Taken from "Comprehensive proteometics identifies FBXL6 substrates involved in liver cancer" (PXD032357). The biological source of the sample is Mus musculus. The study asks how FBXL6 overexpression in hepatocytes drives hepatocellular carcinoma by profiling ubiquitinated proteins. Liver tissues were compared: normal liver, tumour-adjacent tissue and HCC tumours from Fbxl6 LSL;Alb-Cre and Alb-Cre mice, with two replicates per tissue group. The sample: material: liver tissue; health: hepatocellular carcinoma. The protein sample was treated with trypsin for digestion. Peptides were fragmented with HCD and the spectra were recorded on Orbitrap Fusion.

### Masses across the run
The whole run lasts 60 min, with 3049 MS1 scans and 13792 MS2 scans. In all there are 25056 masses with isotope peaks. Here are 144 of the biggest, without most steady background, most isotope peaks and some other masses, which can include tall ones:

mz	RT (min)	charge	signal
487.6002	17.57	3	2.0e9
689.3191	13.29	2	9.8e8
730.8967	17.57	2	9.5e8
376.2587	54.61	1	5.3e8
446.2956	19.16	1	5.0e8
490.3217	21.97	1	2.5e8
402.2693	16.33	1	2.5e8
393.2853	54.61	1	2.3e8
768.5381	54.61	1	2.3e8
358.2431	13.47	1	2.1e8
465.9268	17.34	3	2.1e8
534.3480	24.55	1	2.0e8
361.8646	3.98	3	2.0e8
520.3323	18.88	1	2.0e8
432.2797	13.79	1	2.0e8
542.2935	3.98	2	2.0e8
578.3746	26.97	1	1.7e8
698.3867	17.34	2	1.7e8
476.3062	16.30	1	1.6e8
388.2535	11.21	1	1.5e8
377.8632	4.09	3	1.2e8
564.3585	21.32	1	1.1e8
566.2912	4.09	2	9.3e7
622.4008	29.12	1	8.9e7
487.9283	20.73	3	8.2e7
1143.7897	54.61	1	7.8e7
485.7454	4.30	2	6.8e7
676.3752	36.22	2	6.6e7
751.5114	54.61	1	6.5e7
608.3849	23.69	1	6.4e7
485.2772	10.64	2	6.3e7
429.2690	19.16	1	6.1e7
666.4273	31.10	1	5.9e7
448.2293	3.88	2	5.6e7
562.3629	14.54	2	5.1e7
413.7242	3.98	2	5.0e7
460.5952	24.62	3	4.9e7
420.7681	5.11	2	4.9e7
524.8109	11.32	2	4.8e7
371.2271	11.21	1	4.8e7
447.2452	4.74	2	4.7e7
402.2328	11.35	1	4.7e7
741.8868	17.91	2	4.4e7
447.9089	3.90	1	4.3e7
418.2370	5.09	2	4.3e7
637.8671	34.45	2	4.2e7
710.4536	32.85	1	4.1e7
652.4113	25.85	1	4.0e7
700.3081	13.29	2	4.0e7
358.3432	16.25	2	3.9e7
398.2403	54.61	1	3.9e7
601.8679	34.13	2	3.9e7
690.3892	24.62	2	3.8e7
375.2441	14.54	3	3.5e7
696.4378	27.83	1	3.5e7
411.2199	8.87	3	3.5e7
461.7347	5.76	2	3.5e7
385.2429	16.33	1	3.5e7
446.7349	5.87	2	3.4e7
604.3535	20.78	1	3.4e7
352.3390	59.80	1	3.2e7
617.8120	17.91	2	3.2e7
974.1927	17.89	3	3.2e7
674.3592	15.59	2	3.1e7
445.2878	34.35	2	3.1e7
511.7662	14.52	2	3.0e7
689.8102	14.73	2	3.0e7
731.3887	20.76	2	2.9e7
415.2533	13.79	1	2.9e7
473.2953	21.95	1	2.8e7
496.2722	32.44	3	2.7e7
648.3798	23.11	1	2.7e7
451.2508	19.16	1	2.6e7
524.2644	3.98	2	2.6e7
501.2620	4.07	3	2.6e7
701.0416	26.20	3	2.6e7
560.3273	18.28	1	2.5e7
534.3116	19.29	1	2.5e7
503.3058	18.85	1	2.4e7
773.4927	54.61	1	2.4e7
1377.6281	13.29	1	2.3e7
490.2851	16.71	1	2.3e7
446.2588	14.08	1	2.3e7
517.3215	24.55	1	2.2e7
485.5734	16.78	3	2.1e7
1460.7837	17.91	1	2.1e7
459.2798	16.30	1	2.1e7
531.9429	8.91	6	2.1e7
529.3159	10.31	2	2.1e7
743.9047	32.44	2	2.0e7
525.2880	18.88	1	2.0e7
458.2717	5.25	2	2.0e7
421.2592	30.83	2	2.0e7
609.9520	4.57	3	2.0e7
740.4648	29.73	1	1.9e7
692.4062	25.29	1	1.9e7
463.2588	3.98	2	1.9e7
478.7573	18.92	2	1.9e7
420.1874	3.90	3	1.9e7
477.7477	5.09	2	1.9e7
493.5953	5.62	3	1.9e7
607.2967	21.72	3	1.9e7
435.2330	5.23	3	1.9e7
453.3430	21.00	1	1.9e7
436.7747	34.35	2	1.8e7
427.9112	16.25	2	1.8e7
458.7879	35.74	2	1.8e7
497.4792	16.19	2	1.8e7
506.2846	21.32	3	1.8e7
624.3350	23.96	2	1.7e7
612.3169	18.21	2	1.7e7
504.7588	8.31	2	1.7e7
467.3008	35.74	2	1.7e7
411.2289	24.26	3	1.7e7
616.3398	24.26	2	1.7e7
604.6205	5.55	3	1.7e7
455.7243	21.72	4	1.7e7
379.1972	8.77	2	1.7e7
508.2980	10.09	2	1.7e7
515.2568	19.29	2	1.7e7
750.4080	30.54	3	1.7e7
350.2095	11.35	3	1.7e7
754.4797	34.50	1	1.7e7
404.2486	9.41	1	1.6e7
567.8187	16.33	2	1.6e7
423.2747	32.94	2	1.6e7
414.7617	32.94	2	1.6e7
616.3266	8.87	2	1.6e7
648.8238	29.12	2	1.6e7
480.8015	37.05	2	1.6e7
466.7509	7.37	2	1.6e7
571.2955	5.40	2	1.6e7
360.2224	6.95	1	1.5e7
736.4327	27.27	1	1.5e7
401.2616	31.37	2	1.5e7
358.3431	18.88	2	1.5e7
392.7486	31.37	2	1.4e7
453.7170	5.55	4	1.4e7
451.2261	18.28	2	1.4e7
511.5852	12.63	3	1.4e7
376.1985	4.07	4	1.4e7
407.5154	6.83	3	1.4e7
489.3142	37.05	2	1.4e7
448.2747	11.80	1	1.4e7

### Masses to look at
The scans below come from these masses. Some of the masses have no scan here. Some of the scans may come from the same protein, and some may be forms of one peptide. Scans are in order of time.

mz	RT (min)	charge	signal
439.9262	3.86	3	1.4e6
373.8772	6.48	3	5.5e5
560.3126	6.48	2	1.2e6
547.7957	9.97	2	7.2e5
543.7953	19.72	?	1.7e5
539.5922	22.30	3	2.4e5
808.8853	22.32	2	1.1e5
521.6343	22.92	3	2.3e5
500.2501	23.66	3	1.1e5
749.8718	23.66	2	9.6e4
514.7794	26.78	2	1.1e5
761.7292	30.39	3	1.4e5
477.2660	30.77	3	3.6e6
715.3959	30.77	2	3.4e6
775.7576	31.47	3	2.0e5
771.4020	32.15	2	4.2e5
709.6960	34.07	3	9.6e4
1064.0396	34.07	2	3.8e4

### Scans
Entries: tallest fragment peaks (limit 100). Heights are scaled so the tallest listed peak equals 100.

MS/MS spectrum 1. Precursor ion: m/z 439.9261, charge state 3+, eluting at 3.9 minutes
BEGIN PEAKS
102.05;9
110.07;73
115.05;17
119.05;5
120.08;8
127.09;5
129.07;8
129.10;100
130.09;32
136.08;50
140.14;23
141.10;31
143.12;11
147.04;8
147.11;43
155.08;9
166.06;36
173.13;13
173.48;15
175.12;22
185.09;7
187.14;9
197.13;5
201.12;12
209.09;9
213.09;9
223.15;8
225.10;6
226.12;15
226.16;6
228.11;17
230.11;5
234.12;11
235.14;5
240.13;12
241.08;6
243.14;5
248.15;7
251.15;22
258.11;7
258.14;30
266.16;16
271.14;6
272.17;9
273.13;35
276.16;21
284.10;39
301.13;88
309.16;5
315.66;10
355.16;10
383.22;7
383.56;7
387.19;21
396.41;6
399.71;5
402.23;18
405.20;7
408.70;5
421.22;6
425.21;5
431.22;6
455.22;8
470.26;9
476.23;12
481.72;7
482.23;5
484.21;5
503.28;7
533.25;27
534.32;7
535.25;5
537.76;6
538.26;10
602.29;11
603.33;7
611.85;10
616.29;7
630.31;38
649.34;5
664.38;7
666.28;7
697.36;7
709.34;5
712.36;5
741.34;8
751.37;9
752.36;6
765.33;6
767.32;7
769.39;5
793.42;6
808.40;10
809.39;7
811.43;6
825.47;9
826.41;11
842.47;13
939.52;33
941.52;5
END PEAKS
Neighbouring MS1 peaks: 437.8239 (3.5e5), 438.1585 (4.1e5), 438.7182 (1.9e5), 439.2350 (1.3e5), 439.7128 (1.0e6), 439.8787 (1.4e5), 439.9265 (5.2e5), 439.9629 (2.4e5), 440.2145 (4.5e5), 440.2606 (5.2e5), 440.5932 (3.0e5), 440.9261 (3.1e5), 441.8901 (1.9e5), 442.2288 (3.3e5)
Peptide: LHKPPK[+114.0429]VQEK
P(correct): 99%
Other contenders: none in contention
Source protein: Alpha-actinin-1 (Actn1, Q7TPR4)
Fragment ions: 102.05 (E immonium), 110.07 (H immonium), 129.10 (y(1)-H2O), 130.09 (y(1)-NH3), 147.11 (y(1)), 223.15 (a(2)), 251.15 (b(2)), 258.14 (y(2)-H2O), 276.16 (y(2)), 387.19 (y(3)-NH3), 402.23 (y(9)+++), 470.26 (y(7)++), 503.28 (y(4)), 534.32 (y(8)++), 664.38 (internal-PPK[+114.0429]VQ), 793.42 (internal-PPK[+114.0429]VQE), 842.47 (y(6)), 939.52 (y(7))

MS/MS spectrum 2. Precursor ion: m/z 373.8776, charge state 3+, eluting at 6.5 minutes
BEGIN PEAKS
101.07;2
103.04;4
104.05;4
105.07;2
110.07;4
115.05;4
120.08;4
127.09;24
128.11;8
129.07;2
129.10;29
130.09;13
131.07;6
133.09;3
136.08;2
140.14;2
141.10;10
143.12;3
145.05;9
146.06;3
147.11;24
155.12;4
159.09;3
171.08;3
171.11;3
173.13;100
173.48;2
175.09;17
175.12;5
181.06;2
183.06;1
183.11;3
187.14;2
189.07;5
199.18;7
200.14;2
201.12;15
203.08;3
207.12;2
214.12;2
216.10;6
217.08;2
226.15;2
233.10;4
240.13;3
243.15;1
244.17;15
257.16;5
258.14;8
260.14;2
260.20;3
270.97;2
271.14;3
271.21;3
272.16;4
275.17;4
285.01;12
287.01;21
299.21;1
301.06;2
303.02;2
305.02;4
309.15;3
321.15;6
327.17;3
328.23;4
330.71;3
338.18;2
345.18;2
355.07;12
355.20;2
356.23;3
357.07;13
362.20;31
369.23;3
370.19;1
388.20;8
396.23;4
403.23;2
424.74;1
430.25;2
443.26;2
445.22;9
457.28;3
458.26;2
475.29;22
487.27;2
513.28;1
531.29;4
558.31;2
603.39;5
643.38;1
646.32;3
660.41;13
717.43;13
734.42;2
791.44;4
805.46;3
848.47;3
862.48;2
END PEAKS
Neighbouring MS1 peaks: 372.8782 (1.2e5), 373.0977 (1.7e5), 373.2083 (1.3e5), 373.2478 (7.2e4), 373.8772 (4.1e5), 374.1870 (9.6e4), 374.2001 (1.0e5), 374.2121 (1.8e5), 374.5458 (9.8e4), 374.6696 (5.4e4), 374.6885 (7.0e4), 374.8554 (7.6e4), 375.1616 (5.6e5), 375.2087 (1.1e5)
Peptide: TVAMK[+114.0429]ISQK
P(correct): 99%
Other contenders: none in contention
Source protein: Aldehyde dehydrogenase 1A1 (Aldh1a1, P24549)
Fragment ions: 101.07 (Q immonium), 104.05 (M immonium), 129.10 (y(1)-H2O), 130.09 (y(1)-NH3), 143.12 (internal-VA-CO), 147.11 (y(1)), 171.11 (internal-VA), 173.13 (a(2)), 175.09 (internal-AM-CO), 183.11 (b(2)-H2O), 201.12 (b(2)), 203.08 (internal-AM), 216.10 (internal-SQ), 244.17 (a(3)), 257.16 (y(2)-H2O), 258.14 (y(2)-NH3), 272.16 (b(3)), 275.17 (y(2)), 345.18 (y(3)-NH3), 362.20 (y(3)), 424.74 (y(6)++), 443.26 (internal-K[+114.0429]IS), 445.22 (internal-AMK[+114.0429]), 457.28 (y(4)-H2O), 458.26 (y(4)-NH3), 475.29 (y(4)), 487.27 (internal-MK[+114.0429]I), 558.31 (internal-AMK[+114.0429]I), 717.43 (y(5)), 848.47 (y(6))

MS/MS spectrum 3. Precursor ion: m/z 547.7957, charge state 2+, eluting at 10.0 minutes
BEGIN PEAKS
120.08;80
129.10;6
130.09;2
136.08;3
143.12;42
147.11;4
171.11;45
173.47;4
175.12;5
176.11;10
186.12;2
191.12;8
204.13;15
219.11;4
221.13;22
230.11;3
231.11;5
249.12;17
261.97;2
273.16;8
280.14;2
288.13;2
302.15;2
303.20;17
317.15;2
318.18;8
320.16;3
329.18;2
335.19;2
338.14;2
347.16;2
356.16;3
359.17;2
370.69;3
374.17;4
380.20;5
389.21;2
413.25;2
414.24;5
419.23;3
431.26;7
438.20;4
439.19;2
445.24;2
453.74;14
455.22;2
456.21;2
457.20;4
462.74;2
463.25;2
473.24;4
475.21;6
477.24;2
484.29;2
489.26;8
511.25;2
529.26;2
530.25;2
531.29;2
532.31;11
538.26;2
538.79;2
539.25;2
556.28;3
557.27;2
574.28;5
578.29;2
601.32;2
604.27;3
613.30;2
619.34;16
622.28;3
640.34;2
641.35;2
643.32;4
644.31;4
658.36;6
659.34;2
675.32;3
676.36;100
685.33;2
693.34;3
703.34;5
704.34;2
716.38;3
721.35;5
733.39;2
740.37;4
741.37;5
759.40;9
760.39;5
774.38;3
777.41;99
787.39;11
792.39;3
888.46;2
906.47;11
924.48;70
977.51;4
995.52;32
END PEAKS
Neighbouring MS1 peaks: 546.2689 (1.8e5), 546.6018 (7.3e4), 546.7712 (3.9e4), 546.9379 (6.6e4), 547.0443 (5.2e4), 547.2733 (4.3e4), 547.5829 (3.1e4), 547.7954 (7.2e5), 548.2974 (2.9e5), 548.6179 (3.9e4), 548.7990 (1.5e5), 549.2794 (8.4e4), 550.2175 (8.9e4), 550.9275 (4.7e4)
Peptide: VAFTGSTQVGK
P(correct): 99%
Other contenders: none in contention
Source protein: Aldehyde dehydrogenase 1A1 (Aldh1a1, P24549)
Fragment ions: 120.08 (F immonium), 129.10 (y(1)-H2O), 130.09 (y(1)-NH3), 143.12 (a(2)), 147.11 (y(1)), 171.11 (b(2)), 186.12 (y(2)-H2O), 191.12 (internal-AF-CO), 204.13 (y(2)), 219.11 (internal-AF), 221.13 (internal-FT-CO), 230.11 (internal-TQ), 231.11 (internal-FT-H2O), 249.12 (internal-FT), 302.15 (internal-AFT-H2O), 303.20 (y(3)), 317.15 (internal-STQ), 318.18 (b(3)), 320.16 (internal-AFT), 329.18 (internal-TQV), 347.16 (internal-TGST), 374.17 (internal-GSTQ), 380.20 (y(8)-H2O++), 389.21 (y(8)++), 413.25 (y(4)-H2O), 414.24 (y(4)-NH3), 419.23 (b(4)), 431.26 (y(4)), 453.74 (y(9)-H2O++), 462.74 (y(9)++), 463.25 (y(9)++ M+1), 489.26 (y(10)-H2O++), 532.31 (y(5)), 538.79 (p-H2O++), 619.34 (y(6)), 658.36 (y(7)-H2O), 659.34 (y(7)-NH3), 676.36 (y(7)), 759.40 (y(8)-H2O), 760.39 (y(8)-NH3), 774.38 (b(8)-H2O), 777.41 (y(8)), 792.39 (b(8)), 906.47 (y(9)-H2O), 924.48 (y(9)), 977.51 (y(10)-H2O), 995.52 (y(10))

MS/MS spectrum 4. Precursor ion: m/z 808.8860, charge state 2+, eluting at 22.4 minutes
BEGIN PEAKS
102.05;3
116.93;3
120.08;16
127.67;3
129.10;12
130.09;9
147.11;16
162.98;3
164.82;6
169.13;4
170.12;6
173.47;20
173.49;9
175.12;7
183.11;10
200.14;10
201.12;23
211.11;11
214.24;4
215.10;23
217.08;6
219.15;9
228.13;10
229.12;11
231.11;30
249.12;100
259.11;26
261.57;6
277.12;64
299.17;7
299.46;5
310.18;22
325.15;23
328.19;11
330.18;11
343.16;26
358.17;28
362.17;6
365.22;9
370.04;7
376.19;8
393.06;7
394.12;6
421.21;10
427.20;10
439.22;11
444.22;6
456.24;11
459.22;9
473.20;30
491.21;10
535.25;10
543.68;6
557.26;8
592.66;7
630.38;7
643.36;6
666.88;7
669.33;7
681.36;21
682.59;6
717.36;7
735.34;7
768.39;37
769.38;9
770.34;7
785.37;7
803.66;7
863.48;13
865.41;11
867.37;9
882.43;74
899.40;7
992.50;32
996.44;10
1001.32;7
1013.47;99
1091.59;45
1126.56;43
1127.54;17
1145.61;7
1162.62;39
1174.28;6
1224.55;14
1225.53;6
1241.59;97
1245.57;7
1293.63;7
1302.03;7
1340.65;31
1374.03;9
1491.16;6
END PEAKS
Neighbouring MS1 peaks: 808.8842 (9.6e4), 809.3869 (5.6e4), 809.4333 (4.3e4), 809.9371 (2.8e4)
Peptide: EFVDLMNSK[+114.0429]EYK
P(correct): 99%
Other contenders: none in contention
Source protein: Gamma-butyrobetaine dioxygenase (Bbox1, Q924Y0)
Fragment ions: 102.05 (a(1)), 120.08 (F immonium), 129.10 (y(1)-H2O), 130.09 (y(1)-NH3), 147.11 (y(1)), 201.12 (internal-DL-CO), 215.10 (internal-VD), 229.12 (internal-DL), 249.12 (a(2)), 259.11 (b(2)-H2O), 277.12 (b(2)), 310.18 (y(2)), 328.19 (internal-VDL), 358.17 (b(3)-H2O), 376.19 (b(3)), 421.21 (y(3)-H2O), 439.22 (y(3)), 444.22 (internal-NSK[+114.0429]), 459.22 (internal-SK[+114.0429]E), 473.20 (b(4)-H2O), 491.21 (b(4)), 535.25 (internal-K[+114.0429]EY), 681.36 (y(4)), 735.34 (b(6)), 768.39 (y(5)), 865.41 (y(6)-NH3), 882.43 (y(6)), 996.44 (y(7)-NH3), 1013.47 (y(7)), 1126.56 (y(8)), 1224.55 (y(9)-NH3), 1241.59 (y(9)), 1340.65 (y(10))

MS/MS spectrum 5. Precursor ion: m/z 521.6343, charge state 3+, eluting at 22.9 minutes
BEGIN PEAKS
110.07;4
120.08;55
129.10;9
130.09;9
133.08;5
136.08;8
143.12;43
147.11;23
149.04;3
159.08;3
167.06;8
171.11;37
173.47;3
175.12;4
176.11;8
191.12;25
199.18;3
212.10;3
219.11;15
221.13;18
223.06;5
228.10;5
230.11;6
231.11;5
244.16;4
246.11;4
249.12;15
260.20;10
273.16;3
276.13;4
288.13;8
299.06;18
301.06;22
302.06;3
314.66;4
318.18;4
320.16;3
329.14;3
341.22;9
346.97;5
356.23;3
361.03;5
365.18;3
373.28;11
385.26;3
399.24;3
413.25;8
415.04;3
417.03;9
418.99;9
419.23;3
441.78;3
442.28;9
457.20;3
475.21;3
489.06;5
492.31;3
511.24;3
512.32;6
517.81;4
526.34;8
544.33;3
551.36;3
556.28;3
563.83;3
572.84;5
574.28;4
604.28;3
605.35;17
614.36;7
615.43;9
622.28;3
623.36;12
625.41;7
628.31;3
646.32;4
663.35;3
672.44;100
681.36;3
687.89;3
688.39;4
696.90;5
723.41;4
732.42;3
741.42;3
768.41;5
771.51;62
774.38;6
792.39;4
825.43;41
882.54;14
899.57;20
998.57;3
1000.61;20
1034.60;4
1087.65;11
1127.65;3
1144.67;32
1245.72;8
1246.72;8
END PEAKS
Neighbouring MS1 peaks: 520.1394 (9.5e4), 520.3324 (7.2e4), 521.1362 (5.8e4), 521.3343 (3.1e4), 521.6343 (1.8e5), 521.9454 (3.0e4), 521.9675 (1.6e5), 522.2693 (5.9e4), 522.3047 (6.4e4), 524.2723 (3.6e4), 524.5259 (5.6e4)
Relative to scan 3, this peptide measures about 468.30 Da heavier. Recurring here: scan 3's b(2), b(3), b(4), b(8) and y(1). Shifted by that mass: that scan's y(2) to 672.44 (y(5) here), y(3) to 771.51 (y(6) here), y(4) to 899.57 (y(7) here), y(5) to 1000.61 (y(8) here), y(6) to 1087.65 (y(9) here).
Peptide: VAFTGSTQVGK[+114.0429]LIK
P(correct): 99%
Other contenders: none in contention
Source protein: Aldehyde dehydrogenase 1A1 (Aldh1a1, P24549)
Fragment ions: 120.08 (F immonium), 129.10 (y(1)-H2O), 130.09 (y(1)-NH3), 143.12 (a(2)), 147.11 (y(1)), 159.08 (internal-TG), 171.11 (b(2)), 191.12 (internal-AF-CO), 212.10 (internal-TQ-H2O), 219.11 (internal-AF), 221.13 (internal-FT-CO), 228.10 (internal-TGS-H2O), 230.11 (internal-TQ), 231.11 (internal-FT-H2O), 246.11 (internal-TGS), 249.12 (internal-FT), 260.20 (y(2)), 318.18 (b(3)), 320.16 (internal-AFT), 356.23 (internal-K[+114.0429]L), 373.28 (y(3)), 399.24 (internal-VGK[+114.0429]), 413.25 (internal-GK[+114.0429]L), 419.23 (b(4)), 441.78 (y(7)-NH3++), 512.32 (internal-VGK[+114.0429]L), 526.34 (internal-GK[+114.0429]LI), 544.33 (y(9)++), 563.83 (y(10)-H2O++), 572.84 (y(10)++), 614.36 (y(11)-H2O++), 623.36 (y(11)++), 646.32 (b(7)-H2O), 672.44 (y(5)), 687.89 (y(12)-H2O++), 688.39 (y(12)-NH3++), 696.90 (y(12)++), 723.41 (y(13)-H2O++), 732.42 (y(13)++), 771.51 (y(6)), 774.38 (b(8)-H2O), 792.39 (b(8)), 882.54 (y(7)-NH3), 899.57 (y(7)), 1000.61 (y(8)), 1087.65 (y(9)), 1127.65 (y(10)-NH3), 1144.67 (y(10)), 1245.72 (y(11)), 1246.72 (y(11) M+1)

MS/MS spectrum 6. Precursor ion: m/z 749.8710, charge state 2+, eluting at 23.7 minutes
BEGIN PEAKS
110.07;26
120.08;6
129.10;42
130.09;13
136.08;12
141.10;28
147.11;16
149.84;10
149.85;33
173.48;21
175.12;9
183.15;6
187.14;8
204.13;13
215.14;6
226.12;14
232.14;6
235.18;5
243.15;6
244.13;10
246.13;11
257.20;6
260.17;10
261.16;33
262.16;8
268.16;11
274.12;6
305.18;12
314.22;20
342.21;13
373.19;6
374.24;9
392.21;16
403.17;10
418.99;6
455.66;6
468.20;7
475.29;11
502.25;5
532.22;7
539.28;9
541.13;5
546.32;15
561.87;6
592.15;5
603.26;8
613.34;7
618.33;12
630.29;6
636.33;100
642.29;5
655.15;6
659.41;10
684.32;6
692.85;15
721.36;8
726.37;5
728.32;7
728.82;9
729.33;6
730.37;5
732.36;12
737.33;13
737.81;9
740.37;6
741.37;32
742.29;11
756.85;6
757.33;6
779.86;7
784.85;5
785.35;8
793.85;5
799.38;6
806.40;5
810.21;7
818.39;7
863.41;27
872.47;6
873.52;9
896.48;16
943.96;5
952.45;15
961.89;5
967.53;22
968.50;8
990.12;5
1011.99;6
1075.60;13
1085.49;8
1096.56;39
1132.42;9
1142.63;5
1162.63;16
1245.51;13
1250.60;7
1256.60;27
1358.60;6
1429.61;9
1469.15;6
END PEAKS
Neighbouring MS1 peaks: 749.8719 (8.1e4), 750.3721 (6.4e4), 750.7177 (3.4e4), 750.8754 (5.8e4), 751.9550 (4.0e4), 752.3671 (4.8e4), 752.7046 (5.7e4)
Peptide: K[+114.0429]C[+57.0215]EAFLPFSTGK
P(correct): 99%
Other contenders: none in contention
Source protein: Cytochrome P450 2B9 (Cyp2b9, P12790)
Fragment ions: 120.08 (F immonium), 129.10 (y(1)-H2O), 130.09 (y(1)-NH3), 147.11 (y(1)), 204.13 (y(2)), 305.18 (y(3)), 392.21 (y(4)), 403.17 (b(2)), 532.22 (b(3)), 539.28 (y(5)), 603.26 (b(4)), 618.33 (y(6)-H2O), 636.33 (y(6)), 741.37 (p-NH3++), 863.41 (b(6)), 896.48 (y(8)), 967.53 (y(9)), 1096.56 (y(10)), 1256.60 (y(11))

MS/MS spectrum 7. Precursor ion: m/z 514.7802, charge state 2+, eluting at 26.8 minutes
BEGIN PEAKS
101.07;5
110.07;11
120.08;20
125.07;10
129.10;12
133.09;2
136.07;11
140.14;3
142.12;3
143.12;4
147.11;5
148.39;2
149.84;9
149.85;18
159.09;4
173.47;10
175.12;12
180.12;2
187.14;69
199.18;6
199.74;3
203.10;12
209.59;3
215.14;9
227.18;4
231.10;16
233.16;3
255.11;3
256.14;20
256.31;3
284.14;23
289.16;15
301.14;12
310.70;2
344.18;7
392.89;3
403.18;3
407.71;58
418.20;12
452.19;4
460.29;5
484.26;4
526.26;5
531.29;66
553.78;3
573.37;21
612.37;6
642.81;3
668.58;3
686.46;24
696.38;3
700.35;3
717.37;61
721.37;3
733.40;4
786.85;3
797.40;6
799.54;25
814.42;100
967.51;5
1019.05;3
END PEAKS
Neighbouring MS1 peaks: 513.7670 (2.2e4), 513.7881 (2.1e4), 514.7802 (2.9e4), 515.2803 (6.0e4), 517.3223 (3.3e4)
Peptide: TIPWLENR
P(correct): 99%
Other contenders: none in contention
Source protein: Alpha-actinin-1 (Actn1, Q7TPR4) (or a close relative)
Fragment ions: 159.09 (W immonium), 175.12 (y(1)), 187.14 (a(2)), 215.14 (b(2)), 256.14 (internal-PW-CO), 284.14 (internal-PW), 289.16 (y(2)), 407.71 (y(6)++), 418.20 (y(3)), 526.26 (internal-PWLE), 531.29 (y(4)), 700.35 (y(5)-NH3), 717.37 (y(5)), 814.42 (y(6))
Probable second peptide in the scan: TEIIILATR [z=2] - 231.10 (b(2)), 344.18 (b(3)), 460.29 (y(4)), 573.37 (y(5)), 686.46 (y(6)), 799.54 (y(7))

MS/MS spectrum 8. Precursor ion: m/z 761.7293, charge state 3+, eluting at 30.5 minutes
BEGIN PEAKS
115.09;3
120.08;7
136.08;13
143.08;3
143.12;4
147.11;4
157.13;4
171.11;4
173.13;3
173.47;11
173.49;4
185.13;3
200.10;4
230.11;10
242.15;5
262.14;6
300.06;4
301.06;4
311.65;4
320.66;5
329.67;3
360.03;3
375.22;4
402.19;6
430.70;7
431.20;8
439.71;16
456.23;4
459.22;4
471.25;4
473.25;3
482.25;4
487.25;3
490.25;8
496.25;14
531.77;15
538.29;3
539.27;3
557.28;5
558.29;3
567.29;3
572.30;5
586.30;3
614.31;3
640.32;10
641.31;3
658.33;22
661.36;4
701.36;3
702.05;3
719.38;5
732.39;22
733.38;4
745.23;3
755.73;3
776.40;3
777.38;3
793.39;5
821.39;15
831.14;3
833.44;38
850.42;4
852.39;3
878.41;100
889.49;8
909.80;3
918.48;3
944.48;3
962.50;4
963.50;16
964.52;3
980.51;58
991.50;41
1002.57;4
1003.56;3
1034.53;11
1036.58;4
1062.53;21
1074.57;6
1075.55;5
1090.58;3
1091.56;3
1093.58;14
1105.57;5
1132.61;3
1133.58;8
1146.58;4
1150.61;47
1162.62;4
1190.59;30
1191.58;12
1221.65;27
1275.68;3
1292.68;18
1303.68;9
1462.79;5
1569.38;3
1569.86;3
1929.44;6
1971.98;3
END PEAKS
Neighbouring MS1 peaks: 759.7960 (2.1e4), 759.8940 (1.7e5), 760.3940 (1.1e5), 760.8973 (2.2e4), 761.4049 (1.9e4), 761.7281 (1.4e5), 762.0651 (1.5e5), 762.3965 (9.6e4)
Peptide: RANNTTYGLAAGLFTK[+114.0429]DLDK
P(correct): 99%
Other contenders: none in contention
Source protein: Aldehyde dehydrogenase 1A1 (Aldh1a1, P24549)
Fragment ions: 115.09 (internal-AA-CO), 120.08 (F immonium), 136.08 (Y immonium), 143.08 (internal-AA), 143.12 (internal-GL-CO), 147.11 (y(1)), 157.13 (internal-LA-CO), 171.11 (internal-GL), 185.13 (internal-LA), 200.10 (internal-AAG), 242.15 (internal-GLA), 262.14 (y(2)), 320.66 (b(6)-H2O++), 329.67 (b(6)++), 375.22 (y(3)), 402.19 (b(7)-H2O++), 430.70 (b(8)-H2O++), 431.20 (b(8)-NH3++), 439.71 (b(8)++), 456.23 (b(4)), 459.22 (internal-TK[+114.0429]D), 471.25 (internal-K[+114.0429]DL), 482.25 (y(7)-NH3++), 487.25 (b(9)-H2O++), 490.25 (y(4)), 496.25 (b(9)++), 531.77 (b(10)++), 538.29 (y(8)-H2O++), 539.27 (b(5)-H2O), 557.28 (b(5)), 558.29 (b(11)-H2O++), 567.29 (b(11)++), 572.30 (internal-TK[+114.0429]DL), 640.32 (b(6)-H2O), 641.31 (b(6)-NH3), 658.33 (b(6)), 732.39 (y(5)), 755.73 (p-H2O+++), 776.40 (b(15)++), 793.39 (a(7)), 821.39 (b(7)), 833.44 (y(6)), 850.42 (a(8)), 878.41 (b(8)), 962.50 (y(7)-H2O), 963.50 (a(9)), 980.51 (y(7)), 991.50 (b(9)), 1062.53 (b(10)), 1093.58 (y(8)), 1132.61 (y(9)-H2O), 1133.58 (b(11)), 1150.61 (y(9)), 1190.59 (b(12)), 1221.65 (y(10)), 1275.68 (a(13)), 1292.68 (y(11)), 1303.68 (b(13)), 1462.79 (y(13))

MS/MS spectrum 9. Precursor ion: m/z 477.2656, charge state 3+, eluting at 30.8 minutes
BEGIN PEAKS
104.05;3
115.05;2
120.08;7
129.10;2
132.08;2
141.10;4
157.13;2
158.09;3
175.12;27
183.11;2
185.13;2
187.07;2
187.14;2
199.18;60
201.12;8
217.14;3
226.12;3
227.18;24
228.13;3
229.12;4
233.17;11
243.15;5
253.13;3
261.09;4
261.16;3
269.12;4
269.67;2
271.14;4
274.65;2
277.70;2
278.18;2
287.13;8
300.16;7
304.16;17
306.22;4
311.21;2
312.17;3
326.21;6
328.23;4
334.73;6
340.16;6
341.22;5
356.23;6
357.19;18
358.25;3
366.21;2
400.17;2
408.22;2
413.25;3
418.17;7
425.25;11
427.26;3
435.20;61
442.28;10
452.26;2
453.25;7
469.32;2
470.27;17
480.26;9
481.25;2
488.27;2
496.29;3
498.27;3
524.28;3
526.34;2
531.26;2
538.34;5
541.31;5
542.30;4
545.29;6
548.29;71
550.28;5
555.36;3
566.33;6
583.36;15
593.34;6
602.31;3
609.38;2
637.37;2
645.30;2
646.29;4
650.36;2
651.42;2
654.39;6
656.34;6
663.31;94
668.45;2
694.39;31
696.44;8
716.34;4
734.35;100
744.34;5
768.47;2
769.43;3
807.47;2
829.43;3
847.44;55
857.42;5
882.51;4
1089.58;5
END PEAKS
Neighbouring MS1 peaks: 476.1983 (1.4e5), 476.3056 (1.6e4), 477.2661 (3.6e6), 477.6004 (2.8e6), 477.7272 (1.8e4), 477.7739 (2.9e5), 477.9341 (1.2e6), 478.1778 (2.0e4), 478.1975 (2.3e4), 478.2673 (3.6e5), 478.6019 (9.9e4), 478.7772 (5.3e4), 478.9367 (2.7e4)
Peptide: LLNK[+114.0429]LADLMER
P(correct): 99%
Other contenders: none in contention
Source protein: Aldehyde dehydrogenase 1A1 (Aldh1a1, P24549) (or a close relative)
Fragment ions: 104.05 (M immonium), 157.13 (internal-LA-CO), 158.09 (y(1)-NH3), 175.12 (y(1)), 185.13 (internal-LA), 187.07 (internal-AD), 199.18 (a(2)), 201.12 (internal-DL-CO), 227.18 (b(2)), 228.13 (internal-LN), 229.12 (internal-DL), 261.09 (internal-ME), 274.65 (y(4)++), 287.13 (y(2)-NH3), 304.16 (y(2)), 328.23 (internal-K[+114.0429]L-CO), 341.22 (b(3)), 356.23 (internal-K[+114.0429]L), 357.19 (internal-NK[+114.0429]), 418.17 (y(3)-NH3), 427.26 (internal-K[+114.0429]LA), 435.20 (y(3)), 470.27 (internal-LNK[+114.0429]), 531.26 (y(4)-NH3), 541.31 (internal-NK[+114.0429]LA), 542.30 (internal-K[+114.0429]LAD), 545.29 (y(8)++), 548.29 (y(4)), 555.36 (a(4)), 566.33 (b(4)-NH3), 583.36 (b(4)), 602.31 (y(9)++), 645.30 (y(5)-H2O), 646.29 (y(5)-NH3), 663.31 (y(5)), 668.45 (a(5)), 696.44 (b(5)), 716.34 (y(6)-H2O), 734.35 (y(6)), 829.43 (y(7)-H2O), 847.44 (y(7)), 882.51 (b(7)), 1089.58 (y(8))

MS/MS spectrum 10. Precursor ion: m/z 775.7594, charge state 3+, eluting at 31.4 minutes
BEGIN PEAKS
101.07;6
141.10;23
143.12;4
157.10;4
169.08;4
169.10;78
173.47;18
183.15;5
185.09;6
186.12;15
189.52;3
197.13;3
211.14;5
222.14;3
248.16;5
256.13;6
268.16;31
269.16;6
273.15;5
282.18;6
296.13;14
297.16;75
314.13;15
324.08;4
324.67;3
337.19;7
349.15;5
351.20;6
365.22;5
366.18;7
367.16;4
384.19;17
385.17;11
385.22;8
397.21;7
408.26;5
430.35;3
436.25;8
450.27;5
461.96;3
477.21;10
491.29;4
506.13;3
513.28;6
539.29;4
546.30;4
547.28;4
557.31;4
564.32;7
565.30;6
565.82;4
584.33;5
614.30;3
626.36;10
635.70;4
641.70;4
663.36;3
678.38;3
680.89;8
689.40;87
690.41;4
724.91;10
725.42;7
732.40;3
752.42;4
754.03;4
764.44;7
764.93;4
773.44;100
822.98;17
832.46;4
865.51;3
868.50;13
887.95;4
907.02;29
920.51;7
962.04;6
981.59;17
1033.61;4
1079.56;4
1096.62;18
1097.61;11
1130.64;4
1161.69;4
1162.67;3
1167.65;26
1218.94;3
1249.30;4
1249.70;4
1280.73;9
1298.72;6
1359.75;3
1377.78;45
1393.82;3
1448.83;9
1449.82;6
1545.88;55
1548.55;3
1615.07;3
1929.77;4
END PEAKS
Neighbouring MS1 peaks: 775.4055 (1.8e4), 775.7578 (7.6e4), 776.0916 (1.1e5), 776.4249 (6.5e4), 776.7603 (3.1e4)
Peptide: [+42.0106]-SSPAQPAVPAPLADLK[+114.0429]IQHTK
P(correct): 99%
Other contenders: none in contention
Source protein: Aldehyde dehydrogenase 1A1 (Aldh1a1, P24549)
Fragment ions: 101.07 (Q immonium), 141.10 (internal-PA-CO), 157.10 (internal-SP-CO), 169.10 (internal-PA), 183.15 (internal-PL-CO), 185.09 (internal-SP), 197.13 (internal-VP), 211.14 (internal-PL), 248.16 (y(2)), 256.13 (internal-SPA), 268.16 (internal-PAV), 282.18 (internal-APL), 296.13 (b(3)-H2O), 297.16 (internal-PAQ), 314.13 (b(3)), 365.22 (internal-PAVP), 367.16 (b(4)-H2O), 384.19 (internal-SPAQ), 385.17 (b(4)), 385.22 (y(3)), 397.21 (internal-PLAD), 436.25 (internal-PAVPA), 450.27 (internal-PAPLA), 491.29 (y(7)++), 513.28 (y(4)), 564.32 (internal-PAQPAV), 565.30 (internal-PAPLAD), 584.33 (y(9)++), 626.36 (y(5)), 689.40 (y(11)++), 724.91 (y(12)++), 764.44 (y(13)-H2O++), 764.93 (y(13)-NH3++), 773.44 (y(13)++), 822.98 (y(14)++), 868.50 (y(6)), 907.02 (y(16)++), 962.04 (y(17)-H2O++), 981.59 (y(7)), 1096.62 (y(8)), 1167.65 (y(9)), 1280.73 (y(10)), 1377.78 (y(11)), 1448.83 (y(12)), 1545.88 (y(13))

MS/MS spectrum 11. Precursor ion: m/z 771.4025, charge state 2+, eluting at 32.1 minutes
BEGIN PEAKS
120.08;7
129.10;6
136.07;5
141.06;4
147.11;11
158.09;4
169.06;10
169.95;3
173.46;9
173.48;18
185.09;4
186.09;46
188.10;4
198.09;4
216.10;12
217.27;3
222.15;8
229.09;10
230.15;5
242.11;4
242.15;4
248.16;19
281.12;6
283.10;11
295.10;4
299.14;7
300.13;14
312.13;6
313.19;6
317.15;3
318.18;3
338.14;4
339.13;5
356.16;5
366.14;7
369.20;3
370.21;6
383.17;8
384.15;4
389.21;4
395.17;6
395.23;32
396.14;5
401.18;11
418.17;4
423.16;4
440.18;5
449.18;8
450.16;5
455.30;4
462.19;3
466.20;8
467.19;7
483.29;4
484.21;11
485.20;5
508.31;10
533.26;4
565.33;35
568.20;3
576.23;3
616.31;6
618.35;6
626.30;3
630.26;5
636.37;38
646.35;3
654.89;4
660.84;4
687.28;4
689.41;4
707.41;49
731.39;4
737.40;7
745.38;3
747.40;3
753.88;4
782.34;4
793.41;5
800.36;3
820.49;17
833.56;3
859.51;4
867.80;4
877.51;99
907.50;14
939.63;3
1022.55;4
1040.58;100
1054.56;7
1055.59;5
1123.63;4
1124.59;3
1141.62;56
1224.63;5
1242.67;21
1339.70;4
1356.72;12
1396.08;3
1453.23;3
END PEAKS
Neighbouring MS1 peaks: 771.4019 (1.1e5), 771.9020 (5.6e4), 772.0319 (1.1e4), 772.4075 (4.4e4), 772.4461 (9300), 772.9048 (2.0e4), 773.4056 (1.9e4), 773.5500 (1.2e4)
Peptide: ANNTTYGLAAGLFTK
P(correct): 99%
Other contenders: none in contention
Source protein: Aldehyde dehydrogenase 1A1 (Aldh1a1, P24549)
Fragment ions: 120.08 (F immonium), 129.10 (y(1)-H2O), 136.07 (Y immonium), 147.11 (y(1)), 158.09 (a(2)), 169.06 (b(2)-NH3), 186.09 (b(2)), 188.10 (internal-NT-CO), 198.09 (internal-NT-H2O), 216.10 (internal-NT), 229.09 (internal-NN), 230.15 (y(2)-H2O), 242.15 (internal-GLA), 248.16 (y(2)), 283.10 (b(3)-NH3), 300.13 (b(3)), 313.19 (internal-GLAA), 318.18 (internal-GLF), 383.17 (b(4)-H2O), 384.15 (b(4)-NH3), 395.23 (y(3)), 401.18 (b(4)), 484.21 (b(5)-H2O), 485.20 (b(5)-NH3), 508.31 (y(4)), 565.33 (y(5)), 636.37 (y(6)), 707.41 (y(7)), 820.49 (y(8)), 859.51 (y(9)-H2O), 877.51 (y(9)), 1040.58 (y(10)), 1124.59 (y(11)-NH3), 1141.62 (y(11)), 1242.67 (y(12)), 1339.70 (y(13)-NH3), 1356.72 (y(13))

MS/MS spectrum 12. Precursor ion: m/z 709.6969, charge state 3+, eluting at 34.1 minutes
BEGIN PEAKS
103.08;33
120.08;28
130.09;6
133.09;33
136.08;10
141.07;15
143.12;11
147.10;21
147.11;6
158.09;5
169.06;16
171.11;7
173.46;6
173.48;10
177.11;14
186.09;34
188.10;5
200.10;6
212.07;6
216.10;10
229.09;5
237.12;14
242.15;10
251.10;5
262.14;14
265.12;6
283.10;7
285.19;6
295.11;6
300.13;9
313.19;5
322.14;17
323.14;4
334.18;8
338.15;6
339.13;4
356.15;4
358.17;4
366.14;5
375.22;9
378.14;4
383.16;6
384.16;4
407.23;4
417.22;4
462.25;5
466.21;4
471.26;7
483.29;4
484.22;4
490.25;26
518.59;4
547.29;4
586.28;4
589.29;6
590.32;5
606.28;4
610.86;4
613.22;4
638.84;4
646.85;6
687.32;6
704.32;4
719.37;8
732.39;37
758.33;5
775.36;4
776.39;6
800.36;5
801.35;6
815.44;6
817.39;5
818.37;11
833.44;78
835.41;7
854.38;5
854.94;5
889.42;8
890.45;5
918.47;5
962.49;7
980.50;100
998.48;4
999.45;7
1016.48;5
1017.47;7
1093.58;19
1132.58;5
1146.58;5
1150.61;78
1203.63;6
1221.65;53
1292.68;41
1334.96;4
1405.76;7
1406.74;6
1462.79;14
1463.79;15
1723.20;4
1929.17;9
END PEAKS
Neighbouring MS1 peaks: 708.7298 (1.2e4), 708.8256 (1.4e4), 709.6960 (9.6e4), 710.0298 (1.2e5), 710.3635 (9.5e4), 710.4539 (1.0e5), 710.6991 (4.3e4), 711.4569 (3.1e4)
Against scan 8, the neutral mass is about 156.10 Da lighter. Recurring here: scan 8's y(5), y(6), y(7), y(8), y(9), y(10), y(11) and y(13). Moved by the same mass: scan 8's b(4) to 300.13 (b(3) here).
Peptide: ANNTTYGLAAGLFTK[+114.0429]DLDK
P(correct): 99%
Other contenders: none in contention
Source protein: Aldehyde dehydrogenase 1A1 (Aldh1a1, P24549)
Fragment ions: 120.08 (F immonium), 130.09 (y(1)-NH3), 136.08 (Y immonium), 143.12 (internal-GL-CO), 147.11 (y(1)), 158.09 (a(2)), 169.06 (b(2)-NH3), 171.11 (internal-GL), 186.09 (b(2)), 188.10 (internal-NT-CO), 200.10 (internal-AAG), 216.10 (internal-NT), 229.09 (internal-NN), 237.12 (internal-TY-CO), 242.15 (internal-GLA), 262.14 (y(2)), 265.12 (internal-TY), 283.10 (b(3)-NH3), 300.13 (b(3)), 313.19 (internal-GLAA), 322.14 (internal-TYG), 334.18 (internal-YGL), 358.17 (internal-K[+114.0429]D), 375.22 (y(3)), 383.16 (b(4)-H2O), 384.16 (b(4)-NH3), 417.22 (y(6)++), 471.26 (internal-K[+114.0429]DL), 484.22 (b(5)-H2O), 490.25 (y(4)), 547.29 (y(8)++), 586.28 (internal-K[+114.0429]DLD), 646.85 (y(11)++), 732.39 (y(5)), 817.39 (b(8)-H2O), 818.37 (b(8)-NH3), 833.44 (y(6)), 854.94 (y(15)-H2O++), 962.49 (y(7)-H2O), 980.50 (y(7)), 1016.48 (b(11)-H2O), 1017.47 (b(11)-NH3), 1093.58 (y(8)), 1150.61 (y(9)), 1203.63 (y(10)-H2O), 1221.65 (y(10)), 1292.68 (y(11)), 1405.76 (y(12)), 1462.79 (y(13)), 1463.79 (y(13) M+1)

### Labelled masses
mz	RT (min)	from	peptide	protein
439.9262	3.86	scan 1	LHKPPK[+114.0429]VQEK	Actn1
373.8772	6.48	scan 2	TVAMK[+114.0429]ISQK	Aldh1a1
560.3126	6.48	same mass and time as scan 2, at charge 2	TVAMK[+114.0429]ISQK	Aldh1a1
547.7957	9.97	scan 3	VAFTGSTQVGK	Aldh1a1
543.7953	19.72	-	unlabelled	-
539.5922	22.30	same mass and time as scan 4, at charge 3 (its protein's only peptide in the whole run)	EFVDLMNSK[+114.0429]EYK	Bbox1 (rests on one peptide)
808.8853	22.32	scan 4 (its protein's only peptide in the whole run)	EFVDLMNSK[+114.0429]EYK	Bbox1 (rests on one peptide)
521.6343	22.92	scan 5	VAFTGSTQVGK[+114.0429]LIK	Aldh1a1
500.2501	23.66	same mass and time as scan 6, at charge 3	K[+114.0429]C[+57.0215]EAFLPFSTGK	Cyp2b9
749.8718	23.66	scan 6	K[+114.0429]C[+57.0215]EAFLPFSTGK	Cyp2b9
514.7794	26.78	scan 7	TIPWLENR	Actn1 (or a close relative)
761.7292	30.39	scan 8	RANNTTYGLAAGLFTK[+114.0429]DLDK	Aldh1a1
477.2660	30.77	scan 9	LLNK[+114.0429]LADLMER	Aldh1a1 (or a close relative)
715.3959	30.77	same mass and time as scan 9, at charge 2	LLNK[+114.0429]LADLMER	Aldh1a1 (or a close relative)
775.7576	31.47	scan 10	[+42.0106]-SSPAQPAVPAPLADLK[+114.0429]IQHTK	Aldh1a1
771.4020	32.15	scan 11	ANNTTYGLAAGLFTK	Aldh1a1
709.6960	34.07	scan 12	ANNTTYGLAAGLFTK[+114.0429]DLDK	Aldh1a1
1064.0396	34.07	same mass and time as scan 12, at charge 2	ANNTTYGLAAGLFTK[+114.0429]DLDK	Aldh1a1

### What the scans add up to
- Scans 1 and 7: 2 peptides of Alpha-actinin-1 (Actn1, Q7TPR4). These scans cover residues 293-300 and 322-331 of its 892 residues. 1 of the peptides could also come from a close relative.
- Scans 2, 3, 5, 8, 9, 10, 11 and 12: 8 peptides of Aldehyde dehydrogenase 1A1 (Aldh1a1, P24549). These scans cover residues 2-22, 88-98, 242-255, 420-439 and 491-499 of its 501 residues. 1 of the peptides could also come from a close relative.